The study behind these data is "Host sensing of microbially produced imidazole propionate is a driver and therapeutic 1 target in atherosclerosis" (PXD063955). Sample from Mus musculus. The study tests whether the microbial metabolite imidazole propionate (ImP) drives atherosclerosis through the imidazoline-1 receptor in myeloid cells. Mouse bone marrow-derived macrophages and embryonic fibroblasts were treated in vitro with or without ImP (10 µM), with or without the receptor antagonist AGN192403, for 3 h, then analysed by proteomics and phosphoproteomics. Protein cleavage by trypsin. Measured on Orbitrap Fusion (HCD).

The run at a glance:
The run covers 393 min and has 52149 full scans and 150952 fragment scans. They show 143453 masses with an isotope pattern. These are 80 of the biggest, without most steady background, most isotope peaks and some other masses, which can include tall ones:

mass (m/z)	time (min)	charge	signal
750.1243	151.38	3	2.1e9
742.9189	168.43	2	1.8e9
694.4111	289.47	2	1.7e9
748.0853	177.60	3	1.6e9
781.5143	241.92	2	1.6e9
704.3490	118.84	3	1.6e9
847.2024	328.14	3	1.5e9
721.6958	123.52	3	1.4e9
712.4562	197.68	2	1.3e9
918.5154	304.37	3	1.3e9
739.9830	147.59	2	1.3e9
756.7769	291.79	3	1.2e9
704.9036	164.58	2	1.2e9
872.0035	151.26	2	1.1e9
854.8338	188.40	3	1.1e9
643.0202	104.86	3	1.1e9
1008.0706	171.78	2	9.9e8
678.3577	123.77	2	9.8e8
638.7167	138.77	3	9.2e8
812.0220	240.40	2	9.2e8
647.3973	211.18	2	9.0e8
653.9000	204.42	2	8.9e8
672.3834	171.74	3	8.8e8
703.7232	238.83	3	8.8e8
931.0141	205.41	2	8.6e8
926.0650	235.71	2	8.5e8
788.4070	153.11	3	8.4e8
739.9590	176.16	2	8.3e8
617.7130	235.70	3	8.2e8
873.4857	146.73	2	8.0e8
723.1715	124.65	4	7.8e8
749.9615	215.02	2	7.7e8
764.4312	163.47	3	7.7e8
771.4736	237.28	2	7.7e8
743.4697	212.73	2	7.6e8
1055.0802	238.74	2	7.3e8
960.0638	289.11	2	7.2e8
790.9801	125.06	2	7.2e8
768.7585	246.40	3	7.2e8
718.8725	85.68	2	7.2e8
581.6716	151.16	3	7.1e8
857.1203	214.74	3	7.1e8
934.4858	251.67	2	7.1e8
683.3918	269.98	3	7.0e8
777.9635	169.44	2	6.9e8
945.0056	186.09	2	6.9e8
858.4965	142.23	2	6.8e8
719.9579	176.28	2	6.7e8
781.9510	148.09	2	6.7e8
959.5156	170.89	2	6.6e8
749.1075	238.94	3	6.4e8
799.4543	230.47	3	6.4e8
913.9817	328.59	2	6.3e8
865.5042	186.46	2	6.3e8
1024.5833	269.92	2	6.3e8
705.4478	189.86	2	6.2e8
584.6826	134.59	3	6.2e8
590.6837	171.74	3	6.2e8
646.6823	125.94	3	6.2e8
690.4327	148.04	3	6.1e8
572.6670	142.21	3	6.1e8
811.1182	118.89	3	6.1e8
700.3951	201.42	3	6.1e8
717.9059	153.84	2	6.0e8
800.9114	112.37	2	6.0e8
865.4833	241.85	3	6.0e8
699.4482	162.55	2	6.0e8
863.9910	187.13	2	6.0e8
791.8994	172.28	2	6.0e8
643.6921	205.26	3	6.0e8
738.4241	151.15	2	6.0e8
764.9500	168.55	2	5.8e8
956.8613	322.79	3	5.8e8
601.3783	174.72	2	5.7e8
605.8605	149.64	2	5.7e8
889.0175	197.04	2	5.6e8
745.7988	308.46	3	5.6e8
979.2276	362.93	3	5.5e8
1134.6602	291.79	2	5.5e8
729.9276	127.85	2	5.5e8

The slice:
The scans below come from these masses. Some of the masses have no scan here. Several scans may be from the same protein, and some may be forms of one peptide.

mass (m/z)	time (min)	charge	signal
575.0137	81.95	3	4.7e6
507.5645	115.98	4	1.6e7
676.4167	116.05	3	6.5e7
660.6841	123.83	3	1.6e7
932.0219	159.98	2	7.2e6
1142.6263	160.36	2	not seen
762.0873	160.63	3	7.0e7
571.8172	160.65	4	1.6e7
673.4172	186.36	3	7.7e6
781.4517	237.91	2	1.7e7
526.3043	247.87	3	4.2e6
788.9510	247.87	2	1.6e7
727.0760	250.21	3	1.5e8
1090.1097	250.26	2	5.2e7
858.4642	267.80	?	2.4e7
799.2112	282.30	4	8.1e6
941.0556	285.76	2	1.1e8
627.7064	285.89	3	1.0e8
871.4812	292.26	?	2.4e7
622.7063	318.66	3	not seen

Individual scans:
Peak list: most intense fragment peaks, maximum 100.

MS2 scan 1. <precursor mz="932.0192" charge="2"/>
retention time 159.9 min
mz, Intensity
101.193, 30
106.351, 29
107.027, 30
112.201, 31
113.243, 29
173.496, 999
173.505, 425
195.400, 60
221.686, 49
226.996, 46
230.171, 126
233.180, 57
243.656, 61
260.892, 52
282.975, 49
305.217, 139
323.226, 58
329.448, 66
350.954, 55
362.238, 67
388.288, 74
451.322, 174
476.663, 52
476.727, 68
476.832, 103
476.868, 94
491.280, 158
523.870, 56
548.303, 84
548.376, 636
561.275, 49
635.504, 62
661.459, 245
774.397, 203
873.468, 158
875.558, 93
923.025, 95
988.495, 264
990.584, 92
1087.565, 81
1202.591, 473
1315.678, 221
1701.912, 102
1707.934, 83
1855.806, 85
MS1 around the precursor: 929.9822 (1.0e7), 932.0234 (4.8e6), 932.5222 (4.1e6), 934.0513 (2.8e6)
Fragment assignments: 451.32 = y1 | 548.38 = y2 | 661.46 = y3 | 875.56 = y5 | 990.58 = y6 | 362.24 = b1 | 491.28 = b2 | 548.30 = b3 | 774.40 = b5 | 873.47 = b6 | 988.50 = b7 | 1087.57 = b8 | 1202.59 = b9 | 1315.68 = b10 | 923.03 = precursor-H2O^2+ | 305.22 = tag ion
Ranked matches:
* (+304.21)-GEGPEVDVN(+0.98)LPK(+304.21) (99%)
Source protein: AHNAK nucleoprotein (Ahnak, E9Q616)

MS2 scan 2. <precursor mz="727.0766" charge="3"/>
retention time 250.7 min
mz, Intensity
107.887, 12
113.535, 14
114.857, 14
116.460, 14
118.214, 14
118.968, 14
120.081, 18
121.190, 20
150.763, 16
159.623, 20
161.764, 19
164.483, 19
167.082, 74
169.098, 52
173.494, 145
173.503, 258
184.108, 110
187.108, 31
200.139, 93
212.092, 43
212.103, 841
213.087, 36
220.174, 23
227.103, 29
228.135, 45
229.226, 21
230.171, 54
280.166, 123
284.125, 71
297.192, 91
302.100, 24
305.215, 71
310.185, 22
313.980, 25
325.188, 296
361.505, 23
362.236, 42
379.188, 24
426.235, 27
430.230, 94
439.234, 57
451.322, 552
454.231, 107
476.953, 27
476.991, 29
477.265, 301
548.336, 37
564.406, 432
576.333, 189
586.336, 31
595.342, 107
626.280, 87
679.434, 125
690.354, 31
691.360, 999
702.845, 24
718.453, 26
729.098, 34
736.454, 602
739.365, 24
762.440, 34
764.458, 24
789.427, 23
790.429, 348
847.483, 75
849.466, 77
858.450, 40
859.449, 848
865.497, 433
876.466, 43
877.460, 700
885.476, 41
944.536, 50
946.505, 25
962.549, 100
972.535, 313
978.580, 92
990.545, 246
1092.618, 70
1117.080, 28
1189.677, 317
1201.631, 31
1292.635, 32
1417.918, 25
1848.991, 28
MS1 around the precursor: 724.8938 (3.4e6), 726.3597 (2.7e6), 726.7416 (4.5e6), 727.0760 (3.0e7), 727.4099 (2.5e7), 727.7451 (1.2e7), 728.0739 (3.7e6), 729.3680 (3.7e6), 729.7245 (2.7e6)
Fragment assignments: 451.32 = y1 | 564.41 = y2 | 679.43 = y3 | 736.45 = y4 | 865.50 = y5 | 978.58 = y6 | 1092.62 = y7 | 1189.68 = y8 | 595.34 = y8^2+ | 362.24 = b1 | 477.27 = b2 | 576.33 = b3 | 691.36 = b4 | 790.43 = b5 | 877.46 = b6 | 990.55 = b7 | 1201.63 = b9 | 847.48 = y5-H2O | 586.34 = y8-H2O^2+ | 859.45 = b6-H2O | 972.54 = b7-H2O | 548.34 = a3 | 849.47 = a6 | 962.55 = a7 | 169.10 = int VS-H2O | 184.11 = int PN-CO | 187.11 = int VS | 200.14 = int NI-CO | 212.10 = int PN | 228.14 = int NI | 302.10 = int EGD | 325.19 = int IPN | 454.23 = int PNIE | 626.28 = int PNIEGD | 305.22 = tag ion
Ranked matches:
* (+304.21)-GDVDVSIPNIEGDLK(+304.21) (99%)
Source protein: AHNAK nucleoprotein (Ahnak, E9Q616)

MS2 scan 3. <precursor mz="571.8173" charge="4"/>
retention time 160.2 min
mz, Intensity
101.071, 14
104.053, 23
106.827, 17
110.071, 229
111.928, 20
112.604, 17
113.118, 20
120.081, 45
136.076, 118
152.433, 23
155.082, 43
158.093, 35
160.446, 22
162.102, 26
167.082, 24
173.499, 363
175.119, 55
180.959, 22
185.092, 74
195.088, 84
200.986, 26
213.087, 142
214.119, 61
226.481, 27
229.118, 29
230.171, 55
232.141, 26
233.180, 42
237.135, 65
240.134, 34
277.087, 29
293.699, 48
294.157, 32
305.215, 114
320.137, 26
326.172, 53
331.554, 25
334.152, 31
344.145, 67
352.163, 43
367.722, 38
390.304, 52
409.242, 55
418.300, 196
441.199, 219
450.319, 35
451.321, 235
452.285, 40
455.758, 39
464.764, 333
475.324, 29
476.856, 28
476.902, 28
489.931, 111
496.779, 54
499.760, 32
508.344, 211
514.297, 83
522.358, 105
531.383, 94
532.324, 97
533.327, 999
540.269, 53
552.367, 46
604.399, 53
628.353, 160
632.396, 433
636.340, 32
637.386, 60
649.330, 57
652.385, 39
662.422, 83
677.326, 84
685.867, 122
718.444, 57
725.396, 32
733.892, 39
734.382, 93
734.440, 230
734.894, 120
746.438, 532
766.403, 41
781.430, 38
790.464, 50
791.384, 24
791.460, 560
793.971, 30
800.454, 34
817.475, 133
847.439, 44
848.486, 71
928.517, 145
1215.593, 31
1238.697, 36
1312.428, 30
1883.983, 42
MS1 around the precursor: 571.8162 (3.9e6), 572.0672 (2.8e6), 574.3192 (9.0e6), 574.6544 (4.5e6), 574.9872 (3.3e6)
Fragment assignments: 451.32 = y1 | 508.34 = y2 | 637.39 = y3 | 734.44 = y4 | 367.72 = y4^2+ | 791.46 = y5 | 928.52 = y6 | 464.76 = y6^2+ | 514.30 = y7^2+ | 628.35 = y9^2+ | 685.87 = y10^2+ | 489.93 = y11^3+ | 418.30 = b1 | 533.33 = b2 | 632.40 = b3 | 746.44 = b4 | 817.48 = b5 | 455.76 = y6-H2O^2+ | 800.45 = b5-NH3 | 390.30 = a1 | 604.40 = a3 | 718.44 = a4 | 155.08 = int GP | 185.09 = int PD-CO | 195.09 = int HG | 213.09 = int PD | 214.12 = int VN | 229.12 = int DI | 237.14 = int VH | 294.16 = int VHG | 326.17 = int PDI | 344.15 = int DID | 352.16 = int DVH | 441.20 = int PDID | 540.27 = int PDIDV | 677.33 = int PDIDVH | 110.07 = imm(H) | 305.22 = tag ion
Ranked matches:
* (+304.21)-LDVNAPDIDVHGPEGK(+304.21) (99%)
Source protein: AHNAK nucleoprotein (Ahnak, E9Q616)

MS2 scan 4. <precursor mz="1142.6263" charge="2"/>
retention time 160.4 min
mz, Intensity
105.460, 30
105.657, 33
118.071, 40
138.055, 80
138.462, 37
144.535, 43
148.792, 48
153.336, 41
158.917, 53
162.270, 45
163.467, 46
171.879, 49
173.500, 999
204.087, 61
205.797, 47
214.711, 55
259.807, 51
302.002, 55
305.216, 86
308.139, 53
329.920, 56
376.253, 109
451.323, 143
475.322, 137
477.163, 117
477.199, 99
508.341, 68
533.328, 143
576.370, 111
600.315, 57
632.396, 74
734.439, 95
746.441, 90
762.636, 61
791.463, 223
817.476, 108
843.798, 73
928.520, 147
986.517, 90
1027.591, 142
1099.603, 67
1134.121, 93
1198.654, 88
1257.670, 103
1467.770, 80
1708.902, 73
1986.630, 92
Same neutral mass as scan 3, at another charge and at about the same time. Recurring here: scan 3's b3, b4, b5, y1, y2, y4, y5 and y6.
Fragment assignments: 451.32 = y1 | 508.34 = y2 | 734.44 = y4 | 791.46 = y5 | 928.52 = y6 | 1027.59 = y7 | 1467.77 = y11 | 533.33 = b2 | 632.40 = b3 | 746.44 = b4 | 817.48 = b5 | 1257.67 = b9 | 1134.12 = precursor-NH3^2+ | 305.22 = tag ion
Ranked matches:
* (+304.21)-LDVNAPDIDVHGPEGK(+304.21) (99%)
Source protein: AHNAK nucleoprotein (Ahnak, E9Q616)

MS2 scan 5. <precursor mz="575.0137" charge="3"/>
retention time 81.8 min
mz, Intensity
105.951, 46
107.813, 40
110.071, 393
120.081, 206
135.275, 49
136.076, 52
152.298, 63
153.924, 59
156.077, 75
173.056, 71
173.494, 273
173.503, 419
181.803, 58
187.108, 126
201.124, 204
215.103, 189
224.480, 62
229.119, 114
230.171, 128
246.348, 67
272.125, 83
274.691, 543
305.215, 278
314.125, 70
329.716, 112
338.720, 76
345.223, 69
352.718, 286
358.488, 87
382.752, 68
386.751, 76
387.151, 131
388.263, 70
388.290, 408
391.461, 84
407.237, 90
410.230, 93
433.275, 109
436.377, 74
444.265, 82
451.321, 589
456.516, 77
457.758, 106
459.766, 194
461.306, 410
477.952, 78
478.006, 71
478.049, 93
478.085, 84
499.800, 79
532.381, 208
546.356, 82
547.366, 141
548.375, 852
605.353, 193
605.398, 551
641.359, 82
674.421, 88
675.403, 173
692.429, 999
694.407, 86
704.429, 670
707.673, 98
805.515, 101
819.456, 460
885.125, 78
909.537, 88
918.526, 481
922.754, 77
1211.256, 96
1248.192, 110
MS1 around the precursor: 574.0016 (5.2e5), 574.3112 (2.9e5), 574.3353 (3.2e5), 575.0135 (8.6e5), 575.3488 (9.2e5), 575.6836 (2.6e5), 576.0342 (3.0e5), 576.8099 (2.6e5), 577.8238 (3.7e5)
Fragment assignments: 451.32 = y1 | 548.38 = y2 | 274.69 = y2^2+ | 605.40 = y3 | 692.43 = y4 | 805.52 = y5 | 532.38 = b2 | 704.43 = b4 | 352.72 = b4^2+ | 918.53 = b6 | 459.77 = b6^2+ | 674.42 = y4-H2O | 675.40 = y4-NH3 | 173.06 = int GD | 187.11 = int DV-CO | 201.12 = int IS | 215.10 = int DV | 229.12 = int DI | 272.13 = int GDV | 387.15 = int GDVD | 305.22 = tag ion
Ranked matches:
* VK(+304.21)GDVDISGPK(+304.21) (95%)
Source protein: AHNAK nucleoprotein (Ahnak, E9Q616)

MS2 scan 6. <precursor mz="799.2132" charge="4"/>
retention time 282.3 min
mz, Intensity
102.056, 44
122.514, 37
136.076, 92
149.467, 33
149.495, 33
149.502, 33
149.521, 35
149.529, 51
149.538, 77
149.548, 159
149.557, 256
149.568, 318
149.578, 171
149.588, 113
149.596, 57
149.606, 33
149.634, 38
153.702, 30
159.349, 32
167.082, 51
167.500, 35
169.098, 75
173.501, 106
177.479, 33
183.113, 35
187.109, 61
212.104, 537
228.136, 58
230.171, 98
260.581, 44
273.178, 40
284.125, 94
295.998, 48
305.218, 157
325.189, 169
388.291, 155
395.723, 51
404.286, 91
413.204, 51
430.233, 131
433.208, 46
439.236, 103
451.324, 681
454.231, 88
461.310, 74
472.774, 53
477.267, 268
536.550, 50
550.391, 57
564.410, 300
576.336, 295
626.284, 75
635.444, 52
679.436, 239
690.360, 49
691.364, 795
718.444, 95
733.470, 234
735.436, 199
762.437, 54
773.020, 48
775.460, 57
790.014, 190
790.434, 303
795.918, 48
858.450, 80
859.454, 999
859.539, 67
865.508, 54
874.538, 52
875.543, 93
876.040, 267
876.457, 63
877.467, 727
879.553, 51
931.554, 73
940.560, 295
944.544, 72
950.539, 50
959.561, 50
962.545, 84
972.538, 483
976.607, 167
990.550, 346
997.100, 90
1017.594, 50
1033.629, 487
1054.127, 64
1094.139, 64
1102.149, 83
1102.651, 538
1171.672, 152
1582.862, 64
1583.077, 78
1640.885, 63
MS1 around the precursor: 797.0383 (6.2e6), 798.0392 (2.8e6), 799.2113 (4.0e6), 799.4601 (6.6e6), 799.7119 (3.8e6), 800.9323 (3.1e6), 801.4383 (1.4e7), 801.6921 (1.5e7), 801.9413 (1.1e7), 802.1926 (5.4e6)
Relative to scan 2, the neutral mass is about 1014.62 Da heavier. Recurring here: scan 2's b3, b4, b5, b6, b7, y1, y2 and y3. Moved by the same mass, divided by the ion's charge: that scan's y8^2+ to 1102.65 (y15^2+ here).
Fragment assignments: 451.32 = y1 | 564.41 = y2 | 679.44 = y3 | 879.55 = y5 | 976.61 = y6 | 1033.63 = y7 | 733.47 = y8^2+ | 790.01 = y9^2+ | 876.04 = y11^2+ | 940.56 = y12^2+ | 997.10 = y13^2+ | 1054.13 = y14^2+ | 1102.65 = y15^2+ | 735.44 = y15^3+ | 477.27 = b2 | 576.34 = b3 | 691.36 = b4 | 790.43 = b5 | 877.47 = b6 | 990.55 = b7 | 931.55 = y12-H2O^2+ | 1094.14 = y15-NH3^2+ | 859.45 = b6-H2O | 972.54 = b7-H2O | 762.44 = a5 | 169.10 = int VS-H2O | 187.11 = int VS | 212.10 = int PN | 228.14 = int NI | 325.19 = int IPN | 413.20 = int PSLD | 454.23 = int PNIE | 626.28 = int PNIEGD | 718.44 = int GDLK(+304.21) | 102.06 = imm(E) | 305.22 = tag ion
Ranked matches:
* (+304.21)-GDVDVSIPNIEGDLK(+304.21)GPSLDIK(+304.21) (99%)
Source protein: AHNAK nucleoprotein (Ahnak, E9Q616)

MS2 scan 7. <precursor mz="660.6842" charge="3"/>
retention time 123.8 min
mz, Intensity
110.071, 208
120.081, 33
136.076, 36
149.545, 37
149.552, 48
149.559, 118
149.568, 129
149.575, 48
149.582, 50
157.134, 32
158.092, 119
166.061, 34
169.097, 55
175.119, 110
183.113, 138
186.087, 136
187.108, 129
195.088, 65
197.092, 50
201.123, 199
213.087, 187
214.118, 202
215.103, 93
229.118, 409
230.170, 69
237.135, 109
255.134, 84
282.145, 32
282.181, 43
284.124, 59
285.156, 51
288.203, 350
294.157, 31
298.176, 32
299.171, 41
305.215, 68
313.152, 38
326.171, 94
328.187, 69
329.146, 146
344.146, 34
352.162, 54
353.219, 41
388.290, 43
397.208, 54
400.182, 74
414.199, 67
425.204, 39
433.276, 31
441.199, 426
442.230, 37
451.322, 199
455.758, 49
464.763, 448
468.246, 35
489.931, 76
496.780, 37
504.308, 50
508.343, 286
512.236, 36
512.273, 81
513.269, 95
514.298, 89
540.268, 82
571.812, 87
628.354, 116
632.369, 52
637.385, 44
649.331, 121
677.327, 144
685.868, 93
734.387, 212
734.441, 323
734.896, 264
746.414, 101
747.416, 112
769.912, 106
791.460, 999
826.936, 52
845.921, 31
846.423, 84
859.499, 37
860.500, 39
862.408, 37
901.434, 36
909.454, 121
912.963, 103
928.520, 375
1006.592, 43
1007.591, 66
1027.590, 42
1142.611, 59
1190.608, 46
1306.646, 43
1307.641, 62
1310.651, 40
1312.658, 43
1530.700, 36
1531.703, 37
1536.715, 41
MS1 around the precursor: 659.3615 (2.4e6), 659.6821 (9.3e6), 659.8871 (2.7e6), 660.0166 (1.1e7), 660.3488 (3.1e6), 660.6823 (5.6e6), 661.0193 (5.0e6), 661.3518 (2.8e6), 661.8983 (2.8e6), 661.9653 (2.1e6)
Compared with scan 4, the neutral mass is about 304.21 Da lighter. Recurring here: scan 4's y1, y2, y4, y5, y6 and y7. Shifted by that mass: that scan's b2 to 229.12, b3 to 328.19, b4 to 442.23, b5 to 513.27.
Fragment assignments: 451.32 = y1 | 508.34 = y2 | 637.39 = y3 | 734.44 = y4 | 791.46 = y5 | 928.52 = y6 | 464.76 = y6^2+ | 1027.59 = y7 | 514.30 = y7^2+ | 1142.61 = y8 | 571.81 = y8^2+ | 628.35 = y9^2+ | 685.87 = y10^2+ | 734.39 = y11^2+ | 769.91 = y12^2+ | 826.94 = y13^2+ | 229.12 = b2 | 328.19 = b3 | 442.23 = b4 | 513.27 = b5 | 455.76 = y6-H2O^2+ | 425.20 = b4-NH3 | 201.12 = a2 | 158.09 = int NA-CO | 169.10 = int AP | 186.09 = int NA | 187.11 = int DV-CO | 195.09 = int HG | 213.09 = int PD | 214.12 = int VN | 215.10 = int DV | 237.14 = int VH | 284.12 = int APD | 285.16 = int VNA | 294.16 = int VHG | 326.17 = int PDI | 329.15 = int DVN | 344.15 = int DID | 352.16 = int DVH | 397.21 = int APDI | 400.18 = int DVNA | 441.20 = int PDID | 540.27 = int PDIDV | 677.33 = int PDIDVH | 110.07 = imm(H) | 305.22 = tag ion | 734.90 = y11^2+ isotope
Ranked matches:
* LDVNAPDIDVHGPEGK(+304.21) (99%)
Source protein: AHNAK nucleoprotein (Ahnak, E9Q616)

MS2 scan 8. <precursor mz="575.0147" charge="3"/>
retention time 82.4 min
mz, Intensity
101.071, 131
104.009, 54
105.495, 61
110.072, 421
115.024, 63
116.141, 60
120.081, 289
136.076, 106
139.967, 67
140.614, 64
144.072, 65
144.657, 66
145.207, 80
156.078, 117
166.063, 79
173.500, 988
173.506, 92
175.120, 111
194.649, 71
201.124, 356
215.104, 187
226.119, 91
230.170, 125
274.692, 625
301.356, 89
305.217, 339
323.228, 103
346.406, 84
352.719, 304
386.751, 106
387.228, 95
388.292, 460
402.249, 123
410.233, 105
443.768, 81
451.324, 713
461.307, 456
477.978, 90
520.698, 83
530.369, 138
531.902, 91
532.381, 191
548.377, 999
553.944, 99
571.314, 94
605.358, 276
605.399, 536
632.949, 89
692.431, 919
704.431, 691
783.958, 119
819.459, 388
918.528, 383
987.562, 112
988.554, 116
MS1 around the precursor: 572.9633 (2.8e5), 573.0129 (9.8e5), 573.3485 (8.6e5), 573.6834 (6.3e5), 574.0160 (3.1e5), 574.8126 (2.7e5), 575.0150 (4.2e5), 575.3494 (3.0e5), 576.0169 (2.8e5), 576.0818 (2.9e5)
The same precursor as scan 5. Recurring here: scan 5's b4, b4^2+, b6, y1, y2, y2^2+, y3 and y4.
Fragment assignments: 451.32 = y1 | 548.38 = y2 | 274.69 = y2^2+ | 605.40 = y3 | 692.43 = y4 | 532.38 = b2 | 704.43 = b4 | 352.72 = b4^2+ | 918.53 = b6 | 530.37 = y2-H2O | 201.12 = int IS | 215.10 = int DV | 605.36 = int K(+304.21)GD | 305.22 = tag ion
Ranked matches:
* VK(+304.21)GDVDISGPK(+304.21) (99%)
Source protein: AHNAK nucleoprotein (Ahnak, E9Q616)

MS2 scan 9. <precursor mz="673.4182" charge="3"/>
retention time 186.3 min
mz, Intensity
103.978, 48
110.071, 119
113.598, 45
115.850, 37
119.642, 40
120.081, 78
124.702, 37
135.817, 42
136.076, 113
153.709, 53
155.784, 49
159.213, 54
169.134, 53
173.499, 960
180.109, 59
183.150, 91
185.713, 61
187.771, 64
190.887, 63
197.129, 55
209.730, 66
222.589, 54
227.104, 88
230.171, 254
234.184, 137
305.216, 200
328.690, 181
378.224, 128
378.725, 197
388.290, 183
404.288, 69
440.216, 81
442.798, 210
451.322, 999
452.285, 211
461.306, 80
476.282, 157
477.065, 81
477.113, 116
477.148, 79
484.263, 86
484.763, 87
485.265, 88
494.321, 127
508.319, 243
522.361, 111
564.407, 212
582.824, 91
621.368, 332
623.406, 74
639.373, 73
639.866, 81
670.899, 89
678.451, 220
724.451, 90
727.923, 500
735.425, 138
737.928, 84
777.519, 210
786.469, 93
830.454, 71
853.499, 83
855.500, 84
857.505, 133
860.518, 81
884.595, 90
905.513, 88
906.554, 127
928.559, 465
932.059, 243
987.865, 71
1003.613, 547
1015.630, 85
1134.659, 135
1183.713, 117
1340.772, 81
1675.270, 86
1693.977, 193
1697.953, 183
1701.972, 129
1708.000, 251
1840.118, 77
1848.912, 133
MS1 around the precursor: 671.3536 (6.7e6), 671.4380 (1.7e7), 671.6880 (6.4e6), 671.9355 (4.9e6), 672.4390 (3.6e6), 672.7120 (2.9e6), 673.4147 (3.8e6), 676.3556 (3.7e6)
Fragment assignments: 451.32 = y1 | 564.41 = y2 | 678.45 = y3 | 777.52 = y4 | 906.55 = y5 | 1003.61 = y6 | 1134.66 = y7 | 452.29 = b1 | 884.60 = b2 | 442.80 = b2^2+ | 1015.63 = b3 | 508.32 = b3^2+ | 621.37 = b5^2+ | 670.90 = b6^2+ | 727.92 = b7^2+ | 440.22 = int PEVN | 120.08 = imm(F) | 305.22 = tag ion
Ranked matches:
* (+304.21)-FK(+304.21)MPEVNIK(+304.21) (99%)
Source protein: AHNAK nucleoprotein (Ahnak, E9Q616)

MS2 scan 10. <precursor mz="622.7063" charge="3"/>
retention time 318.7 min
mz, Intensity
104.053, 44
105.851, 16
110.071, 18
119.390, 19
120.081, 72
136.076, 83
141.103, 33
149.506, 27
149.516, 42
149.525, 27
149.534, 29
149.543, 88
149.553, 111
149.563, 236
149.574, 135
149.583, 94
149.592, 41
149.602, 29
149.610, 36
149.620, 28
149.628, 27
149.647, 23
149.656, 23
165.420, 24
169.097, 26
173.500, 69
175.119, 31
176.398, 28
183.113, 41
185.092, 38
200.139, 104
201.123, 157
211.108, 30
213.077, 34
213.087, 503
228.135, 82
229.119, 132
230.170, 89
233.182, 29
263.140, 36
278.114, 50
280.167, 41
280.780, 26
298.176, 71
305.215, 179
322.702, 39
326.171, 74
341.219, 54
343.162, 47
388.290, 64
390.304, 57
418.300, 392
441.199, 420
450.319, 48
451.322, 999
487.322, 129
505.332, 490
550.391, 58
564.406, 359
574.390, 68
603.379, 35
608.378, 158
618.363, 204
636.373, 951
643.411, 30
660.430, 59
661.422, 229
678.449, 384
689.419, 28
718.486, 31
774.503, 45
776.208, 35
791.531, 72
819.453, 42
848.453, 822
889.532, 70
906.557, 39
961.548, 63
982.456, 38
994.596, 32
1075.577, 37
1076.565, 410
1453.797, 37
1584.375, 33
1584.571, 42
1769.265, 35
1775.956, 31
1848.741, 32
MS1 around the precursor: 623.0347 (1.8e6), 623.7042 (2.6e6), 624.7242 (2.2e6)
Fragment assignments: 451.32 = y1 | 564.41 = y2 | 678.45 = y3 | 791.53 = y4 | 418.30 = b1 | 505.33 = b2 | 636.37 = b3 | 848.45 = b5 | 1075.58 = b7 | 661.42 = y3-NH3 | 774.50 = y4-NH3 | 487.32 = b2-H2O | 618.36 = b3-H2O | 390.30 = a1 | 608.38 = a3 | 185.09 = int PD-CO | 200.14 = int LN-CO | 201.12 = int DL-CO | 213.09 = int PD | 228.14 = int LN | 229.12 = int DL | 326.17 = int PDL | 341.22 = int LNL | 343.16 = int DLN | 104.05 = imm(M) | 305.22 = tag ion
Ranked matches:
* (+304.21)-ISMPDLNLNLK(+304.21) (99%)
Source protein: AHNAK nucleoprotein (Ahnak, E9Q616)

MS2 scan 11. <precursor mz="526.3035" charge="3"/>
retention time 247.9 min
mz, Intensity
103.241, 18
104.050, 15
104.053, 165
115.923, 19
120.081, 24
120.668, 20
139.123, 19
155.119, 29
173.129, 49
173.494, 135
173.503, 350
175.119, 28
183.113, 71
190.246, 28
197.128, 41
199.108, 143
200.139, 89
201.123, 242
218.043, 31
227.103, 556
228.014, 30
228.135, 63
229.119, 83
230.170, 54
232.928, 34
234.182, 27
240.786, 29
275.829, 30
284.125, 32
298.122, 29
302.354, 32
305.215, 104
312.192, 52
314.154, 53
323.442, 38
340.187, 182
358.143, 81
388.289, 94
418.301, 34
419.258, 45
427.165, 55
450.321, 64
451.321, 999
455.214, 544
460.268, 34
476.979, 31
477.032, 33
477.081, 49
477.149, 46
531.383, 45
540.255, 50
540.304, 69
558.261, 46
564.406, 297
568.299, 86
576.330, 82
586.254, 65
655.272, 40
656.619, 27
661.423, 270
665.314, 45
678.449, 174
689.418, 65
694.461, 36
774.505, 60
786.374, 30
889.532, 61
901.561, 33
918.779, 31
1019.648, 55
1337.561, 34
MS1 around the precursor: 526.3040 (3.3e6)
Fragment assignments: 451.32 = y1 | 564.41 = y2 | 678.45 = y3 | 1019.65 = y6 | 201.12 = b2 | 558.26 = b5 | 786.37 = b7 | 661.42 = y3-NH3 | 774.51 = y4-NH3 | 889.53 = y5-NH3 | 183.11 = b2-H2O | 314.15 = b3-H2O | 540.26 = b5-H2O | 173.13 = a2 | 340.19 = int PEI | 358.14 = int MPE | 455.21 = int PEID | 568.30 = int PEIDL | 104.05 = imm(M) | 305.22 = tag ion
Ranked matches:
* ISMPEIDLNLK(+304.21) (99%)
Source protein: AHNAK nucleoprotein (Ahnak, E9Q616)

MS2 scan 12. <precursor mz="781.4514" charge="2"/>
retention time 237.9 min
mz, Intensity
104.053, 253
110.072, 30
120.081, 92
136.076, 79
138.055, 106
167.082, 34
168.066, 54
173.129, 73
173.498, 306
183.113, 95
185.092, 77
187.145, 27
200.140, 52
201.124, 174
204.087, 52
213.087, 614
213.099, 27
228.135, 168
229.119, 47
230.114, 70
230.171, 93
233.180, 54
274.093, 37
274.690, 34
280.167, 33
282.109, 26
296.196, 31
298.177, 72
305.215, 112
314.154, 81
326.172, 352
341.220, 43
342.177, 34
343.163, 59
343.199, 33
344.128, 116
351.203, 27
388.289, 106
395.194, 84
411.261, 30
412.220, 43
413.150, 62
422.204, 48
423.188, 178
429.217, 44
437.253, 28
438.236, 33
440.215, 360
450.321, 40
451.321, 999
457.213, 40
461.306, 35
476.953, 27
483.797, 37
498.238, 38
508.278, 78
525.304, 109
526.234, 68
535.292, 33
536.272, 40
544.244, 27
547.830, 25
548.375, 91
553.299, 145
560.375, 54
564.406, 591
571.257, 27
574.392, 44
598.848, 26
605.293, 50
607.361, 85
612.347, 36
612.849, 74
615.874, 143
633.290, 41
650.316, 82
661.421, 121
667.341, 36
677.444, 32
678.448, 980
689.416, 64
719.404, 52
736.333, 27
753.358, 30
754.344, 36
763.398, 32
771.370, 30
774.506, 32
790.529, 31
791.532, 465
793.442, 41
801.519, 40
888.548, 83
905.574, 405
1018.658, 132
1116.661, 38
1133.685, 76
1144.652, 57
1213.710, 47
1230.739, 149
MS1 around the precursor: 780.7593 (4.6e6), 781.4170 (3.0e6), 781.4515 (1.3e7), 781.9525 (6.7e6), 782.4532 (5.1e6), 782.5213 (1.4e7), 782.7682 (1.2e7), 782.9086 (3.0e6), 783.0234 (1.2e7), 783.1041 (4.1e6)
Relative to scan 10, this peptide measures about 304.21 Da lighter. Shared peaks include scan 10's y1, y2, y3 and y4. Moved by the same mass: that scan's b2 to 201.12, b5 to 544.24, b7 to 771.37.
Fragment assignments: 451.32 = y1 | 564.41 = y2 | 678.45 = y3 | 791.53 = y4 | 905.57 = y5 | 1018.66 = y6 | 1133.69 = y7 | 1230.74 = y8 | 615.87 = y8^2+ | 201.12 = b2 | 429.22 = b4 | 544.24 = b5 | 771.37 = b7 | 661.42 = y3-NH3 | 774.51 = y4-NH3 | 888.55 = y5-NH3 | 1116.66 = y7-NH3 | 1213.71 = y8-NH3 | 607.36 = y8-NH3^2+ | 183.11 = b2-H2O | 314.15 = b3-H2O | 526.23 = b5-H2O | 753.36 = b7-H2O | 754.34 = b7-NH3 | 173.13 = a2 | 185.09 = int PD-CO | 200.14 = int LN-CO | 213.09 = int PD | 228.14 = int LN | 229.12 = int DL | 326.17 = int PDL | 341.22 = int LNL | 342.18 = int NLN | 343.16 = int DLN | 344.13 = int MPD | 440.22 = int PDLN | 457.21 = int MPDL | 553.30 = int PDLNL | 667.34 = int PDLNLN | 104.05 = imm(M) | 305.22 = tag ion
Ranked matches:
* ISMPDLNLNLK(+304.21) (99%)
Source protein: AHNAK nucleoprotein (Ahnak, E9Q616)

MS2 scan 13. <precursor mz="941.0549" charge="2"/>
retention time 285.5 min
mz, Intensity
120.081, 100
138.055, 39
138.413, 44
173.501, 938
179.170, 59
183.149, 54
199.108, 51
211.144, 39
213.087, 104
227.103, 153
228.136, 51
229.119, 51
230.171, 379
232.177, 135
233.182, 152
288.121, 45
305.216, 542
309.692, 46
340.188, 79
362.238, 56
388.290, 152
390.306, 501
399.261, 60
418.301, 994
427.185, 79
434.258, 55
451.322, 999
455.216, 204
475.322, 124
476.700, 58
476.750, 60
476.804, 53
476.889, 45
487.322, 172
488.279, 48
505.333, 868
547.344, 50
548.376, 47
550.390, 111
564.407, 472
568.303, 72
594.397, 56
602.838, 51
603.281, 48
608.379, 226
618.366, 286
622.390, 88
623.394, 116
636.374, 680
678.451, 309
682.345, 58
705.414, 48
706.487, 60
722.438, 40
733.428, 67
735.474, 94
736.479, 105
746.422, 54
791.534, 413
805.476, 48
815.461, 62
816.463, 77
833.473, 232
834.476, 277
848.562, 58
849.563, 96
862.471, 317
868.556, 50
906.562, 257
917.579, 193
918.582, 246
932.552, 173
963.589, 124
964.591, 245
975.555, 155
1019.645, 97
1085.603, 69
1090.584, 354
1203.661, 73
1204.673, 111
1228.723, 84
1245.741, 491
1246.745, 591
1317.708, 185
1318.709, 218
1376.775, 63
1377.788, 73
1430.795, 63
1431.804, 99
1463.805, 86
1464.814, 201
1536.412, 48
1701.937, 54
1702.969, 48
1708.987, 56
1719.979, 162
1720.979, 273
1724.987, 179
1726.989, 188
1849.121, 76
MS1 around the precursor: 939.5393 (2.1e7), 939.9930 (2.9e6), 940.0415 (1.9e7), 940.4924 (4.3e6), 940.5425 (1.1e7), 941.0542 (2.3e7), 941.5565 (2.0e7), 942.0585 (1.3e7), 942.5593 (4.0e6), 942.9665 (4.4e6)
Relative to scan 11, the neutral mass is about 304.21 Da heavier. Recurring here: that scan's y1, y2, y3 and y6. Shifted by that mass: scan 11's b2 to 505.33, b5 to 862.47, b7 to 1090.58.
Fragment assignments: 451.32 = y1 | 564.41 = y2 | 678.45 = y3 | 791.53 = y4 | 906.56 = y5 | 1019.65 = y6 | 1245.74 = y8 | 1376.78 = y9 | 1463.81 = y10 | 418.30 = b1 | 505.33 = b2 | 636.37 = b3 | 733.43 = b4 | 862.47 = b5 | 975.56 = b6 | 1090.58 = b7 | 1203.66 = b8 | 1317.71 = b9 | 1430.80 = b10 | 1228.72 = y8-NH3 | 487.32 = b2-H2O | 618.37 = b3-H2O | 390.31 = a1 | 608.38 = a3 | 834.48 = a5 | 932.55 = precursor-NH3^2+ | 199.11 = int PE-CO | 227.10 = int PE | 228.14 = int LN | 229.12 = int ID | 340.19 = int PEI | 455.22 = int PEID | 568.30 = int PEIDL | 682.35 = int PEIDLN | 305.22 = tag ion | 1246.75 = y8 isotope | 1318.71 = b9 isotope | 1377.79 = y9 isotope | 1431.80 = b10 isotope
Ranked matches:
* (+304.21)-ISMPEIDLNLK(+304.21) (99%)
Source protein: AHNAK nucleoprotein (Ahnak, E9Q616)

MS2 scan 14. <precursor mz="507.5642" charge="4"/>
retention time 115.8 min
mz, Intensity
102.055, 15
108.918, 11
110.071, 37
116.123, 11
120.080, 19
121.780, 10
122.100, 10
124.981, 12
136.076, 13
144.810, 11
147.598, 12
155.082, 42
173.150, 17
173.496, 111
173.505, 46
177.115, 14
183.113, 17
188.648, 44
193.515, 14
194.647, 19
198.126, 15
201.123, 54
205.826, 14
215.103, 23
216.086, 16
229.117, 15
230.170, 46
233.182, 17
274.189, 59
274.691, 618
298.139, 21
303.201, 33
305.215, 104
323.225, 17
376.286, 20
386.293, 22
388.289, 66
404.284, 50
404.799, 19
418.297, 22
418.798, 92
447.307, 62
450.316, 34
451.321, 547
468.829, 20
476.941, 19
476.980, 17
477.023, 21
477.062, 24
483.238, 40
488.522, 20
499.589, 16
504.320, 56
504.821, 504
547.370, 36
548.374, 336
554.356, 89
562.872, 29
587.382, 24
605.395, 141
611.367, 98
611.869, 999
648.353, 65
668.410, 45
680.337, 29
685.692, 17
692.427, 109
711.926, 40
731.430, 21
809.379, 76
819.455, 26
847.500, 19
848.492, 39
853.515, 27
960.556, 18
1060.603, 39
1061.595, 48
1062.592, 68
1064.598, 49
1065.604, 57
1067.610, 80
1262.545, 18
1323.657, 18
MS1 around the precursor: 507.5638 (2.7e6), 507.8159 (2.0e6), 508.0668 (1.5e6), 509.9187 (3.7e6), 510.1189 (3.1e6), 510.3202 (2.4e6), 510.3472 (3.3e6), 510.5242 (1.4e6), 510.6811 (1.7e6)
Compared with scan 8, this peptide measures about 304.21 Da heavier. Shared peaks include that scan's y1, y2, y2^2+, y3 and y4. Moved by the same mass, divided by the ion's charge: scan 8's b4^2+ to 504.82.
Fragment assignments: 451.32 = y1 | 548.37 = y2 | 274.69 = y2^2+ | 605.40 = y3 | 303.20 = y3^2+ | 692.43 = y4 | 404.28 = b1 | 418.80 = b2^2+ | 447.31 = b3^2+ | 504.82 = b4^2+ | 554.36 = b5^2+ | 611.87 = b6^2+ | 668.41 = b7^2+ | 711.93 = b8^2+ | 587.38 = y3-H2O | 731.43 = b9-H2O^2+ | 376.29 = a1 | 155.08 = int GP | 183.11 = int IS-H2O | 201.12 = int IS | 215.10 = int DV | 229.12 = int DI | 305.22 = tag ion
Ranked matches:
* (+304.21)-VK(+304.21)GDVDISGPK(+304.21) (99%)
Source protein: AHNAK nucleoprotein (Ahnak, E9Q616)

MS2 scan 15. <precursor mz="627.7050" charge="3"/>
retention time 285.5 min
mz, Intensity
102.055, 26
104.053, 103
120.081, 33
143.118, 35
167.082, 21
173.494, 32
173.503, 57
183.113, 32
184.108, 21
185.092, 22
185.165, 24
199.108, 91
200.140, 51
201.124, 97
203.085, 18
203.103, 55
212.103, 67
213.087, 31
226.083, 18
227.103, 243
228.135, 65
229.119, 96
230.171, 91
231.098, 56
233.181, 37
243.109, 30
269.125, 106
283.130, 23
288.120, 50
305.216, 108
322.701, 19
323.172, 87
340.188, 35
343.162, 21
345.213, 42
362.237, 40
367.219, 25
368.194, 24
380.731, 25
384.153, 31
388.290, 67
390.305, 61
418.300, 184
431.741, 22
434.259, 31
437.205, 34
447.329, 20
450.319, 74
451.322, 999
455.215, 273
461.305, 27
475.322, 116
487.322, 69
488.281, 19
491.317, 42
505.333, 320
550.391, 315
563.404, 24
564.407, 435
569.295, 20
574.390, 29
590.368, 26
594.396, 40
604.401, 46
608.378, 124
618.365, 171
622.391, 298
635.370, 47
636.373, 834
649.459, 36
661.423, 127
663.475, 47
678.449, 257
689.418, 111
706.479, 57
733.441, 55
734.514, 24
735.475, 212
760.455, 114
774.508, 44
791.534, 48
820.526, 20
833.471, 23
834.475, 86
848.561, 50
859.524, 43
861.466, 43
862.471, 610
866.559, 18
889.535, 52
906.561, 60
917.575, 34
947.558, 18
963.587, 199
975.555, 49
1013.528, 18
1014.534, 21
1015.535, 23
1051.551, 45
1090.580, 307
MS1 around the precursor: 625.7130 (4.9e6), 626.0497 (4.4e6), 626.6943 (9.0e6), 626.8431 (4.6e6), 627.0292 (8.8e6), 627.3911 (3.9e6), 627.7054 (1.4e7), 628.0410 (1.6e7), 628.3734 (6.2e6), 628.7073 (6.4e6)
The same neutral mass as scan 13, in a different charge state and at about the same time. Recurring here: that scan's b5, b6, b7, y1, y2, y3, y4 and y5.
Fragment assignments: 451.32 = y1 | 564.41 = y2 | 678.45 = y3 | 791.53 = y4 | 906.56 = y5 | 418.30 = b1 | 505.33 = b2 | 636.37 = b3 | 862.47 = b5 | 975.56 = b6 | 1090.58 = b7 | 661.42 = y3-NH3 | 774.51 = y4-NH3 | 889.54 = y5-NH3 | 487.32 = b2-H2O | 618.37 = b3-H2O | 390.31 = a1 | 608.38 = a3 | 834.48 = a5 | 947.56 = a6 | 199.11 = int PE-CO | 200.14 = int LN-CO | 201.12 = int ID-CO | 227.10 = int PE | 228.14 = int LN | 229.12 = int ID | 340.19 = int PEI | 343.16 = int DLN | 455.22 = int PEID | 102.06 = imm(E) | 104.05 = imm(M) | 305.22 = tag ion
Ranked matches:
* (+304.21)-ISMPEIDLNLK(+304.21) (99%)
Source protein: AHNAK nucleoprotein (Ahnak, E9Q616)

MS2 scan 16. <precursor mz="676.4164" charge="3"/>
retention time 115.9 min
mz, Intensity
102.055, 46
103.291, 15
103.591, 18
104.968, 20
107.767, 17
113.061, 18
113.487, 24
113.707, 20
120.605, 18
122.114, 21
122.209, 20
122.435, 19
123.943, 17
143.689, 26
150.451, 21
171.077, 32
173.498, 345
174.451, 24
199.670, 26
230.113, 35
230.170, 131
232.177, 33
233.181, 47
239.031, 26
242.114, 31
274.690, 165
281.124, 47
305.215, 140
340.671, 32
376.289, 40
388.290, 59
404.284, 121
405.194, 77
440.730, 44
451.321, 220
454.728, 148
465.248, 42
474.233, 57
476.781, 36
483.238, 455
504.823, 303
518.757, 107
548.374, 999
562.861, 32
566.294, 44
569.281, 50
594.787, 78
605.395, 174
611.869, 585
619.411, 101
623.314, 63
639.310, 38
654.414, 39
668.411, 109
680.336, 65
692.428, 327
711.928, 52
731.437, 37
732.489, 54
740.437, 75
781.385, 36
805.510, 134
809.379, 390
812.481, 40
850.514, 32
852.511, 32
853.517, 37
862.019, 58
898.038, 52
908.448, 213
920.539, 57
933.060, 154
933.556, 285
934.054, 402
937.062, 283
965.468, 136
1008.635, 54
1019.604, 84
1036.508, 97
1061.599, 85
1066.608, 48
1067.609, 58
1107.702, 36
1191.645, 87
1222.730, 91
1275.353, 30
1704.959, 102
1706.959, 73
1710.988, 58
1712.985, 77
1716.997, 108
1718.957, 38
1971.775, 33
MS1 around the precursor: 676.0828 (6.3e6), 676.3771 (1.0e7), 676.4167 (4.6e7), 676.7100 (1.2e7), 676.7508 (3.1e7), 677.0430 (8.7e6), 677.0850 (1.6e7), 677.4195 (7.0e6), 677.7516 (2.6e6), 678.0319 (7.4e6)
The same neutral mass as scan 14, at another charge and at about the same time. Recurring here: scan 14's b6^2+, b7^2+, b8^2+, y1, y2, y2^2+, y3 and y4.
Fragment assignments: 451.32 = y1 | 548.37 = y2 | 274.69 = y2^2+ | 605.40 = y3 | 692.43 = y4 | 805.51 = y5 | 920.54 = y6 | 1019.60 = y7 | 1191.65 = y9 | 812.48 = y10^2+ | 404.28 = b1 | 1008.64 = b4 | 504.82 = b4^2+ | 1107.70 = b5 | 1222.73 = b6 | 611.87 = b6^2+ | 668.41 = b7^2+ | 711.93 = b8^2+ | 740.44 = b9^2+ | 731.44 = b9-H2O^2+ | 376.29 = a1 | 242.11 = int SGP | 305.22 = tag ion
Ranked matches:
* (+304.21)-VK(+304.21)GDVDISGPK(+304.21) (99%)
Source protein: AHNAK nucleoprotein (Ahnak, E9Q616)
Another precursor seems to contribute: (+304.21)-C(+57.02)TGGEVGATSALAPK(+304.21)/3 at m/z 676.38, with 566.29 = b2 | 619.41 = y3 | 623.31 = b3 | 680.34 = b4 | 809.38 = b5 | 908.45 = b6 | 965.47 = b7 | 1036.51 = b8

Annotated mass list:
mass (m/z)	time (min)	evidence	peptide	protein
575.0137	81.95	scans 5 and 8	VK(+304.21)GDVDISGPK(+304.21)	Ahnak
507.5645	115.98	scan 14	(+304.21)-VK(+304.21)GDVDISGPK(+304.21)	Ahnak
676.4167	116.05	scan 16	(+304.21)-VK(+304.21)GDVDISGPK(+304.21)	Ahnak
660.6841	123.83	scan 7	LDVNAPDIDVHGPEGK(+304.21)	Ahnak
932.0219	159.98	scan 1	(+304.21)-GEGPEVDVN(+0.98)LPK(+304.21)	Ahnak
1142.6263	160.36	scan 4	(+304.21)-LDVNAPDIDVHGPEGK(+304.21)	Ahnak
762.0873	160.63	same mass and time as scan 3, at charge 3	(+304.21)-LDVNAPDIDVHGPEGK(+304.21)	Ahnak
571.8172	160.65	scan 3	(+304.21)-LDVNAPDIDVHGPEGK(+304.21)	Ahnak
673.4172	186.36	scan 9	(+304.21)-FK(+304.21)MPEVNIK(+304.21)	Ahnak
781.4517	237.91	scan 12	ISMPDLNLNLK(+304.21)	Ahnak
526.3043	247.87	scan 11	ISMPEIDLNLK(+304.21)	Ahnak
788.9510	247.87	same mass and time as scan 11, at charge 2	ISMPEIDLNLK(+304.21)	Ahnak
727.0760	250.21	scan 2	(+304.21)-GDVDVSIPNIEGDLK(+304.21)	Ahnak
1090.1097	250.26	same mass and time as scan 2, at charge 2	(+304.21)-GDVDVSIPNIEGDLK(+304.21)	Ahnak
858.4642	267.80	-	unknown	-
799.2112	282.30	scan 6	(+304.21)-GDVDVSIPNIEGDLK(+304.21)GPSLDIK(+304.21)	Ahnak
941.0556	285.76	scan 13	(+304.21)-ISMPEIDLNLK(+304.21)	Ahnak
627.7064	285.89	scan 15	(+304.21)-ISMPEIDLNLK(+304.21)	Ahnak
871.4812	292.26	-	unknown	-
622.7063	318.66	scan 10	(+304.21)-ISMPDLNLNLK(+304.21)	Ahnak

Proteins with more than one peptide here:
- Scans 1, 2, 3, 4, 5, 6, 7, 8, 9, 10, 11, 12, 13, 14, 15 and 16: 8 peptides of AHNAK nucleoprotein (Ahnak, E9Q616). These scans cover residues 2893-2904, 2935-2943, 2947-2957, 2963-2984, 2988-3003, 3021-3031 and 3035-3045 of its 5656 residues.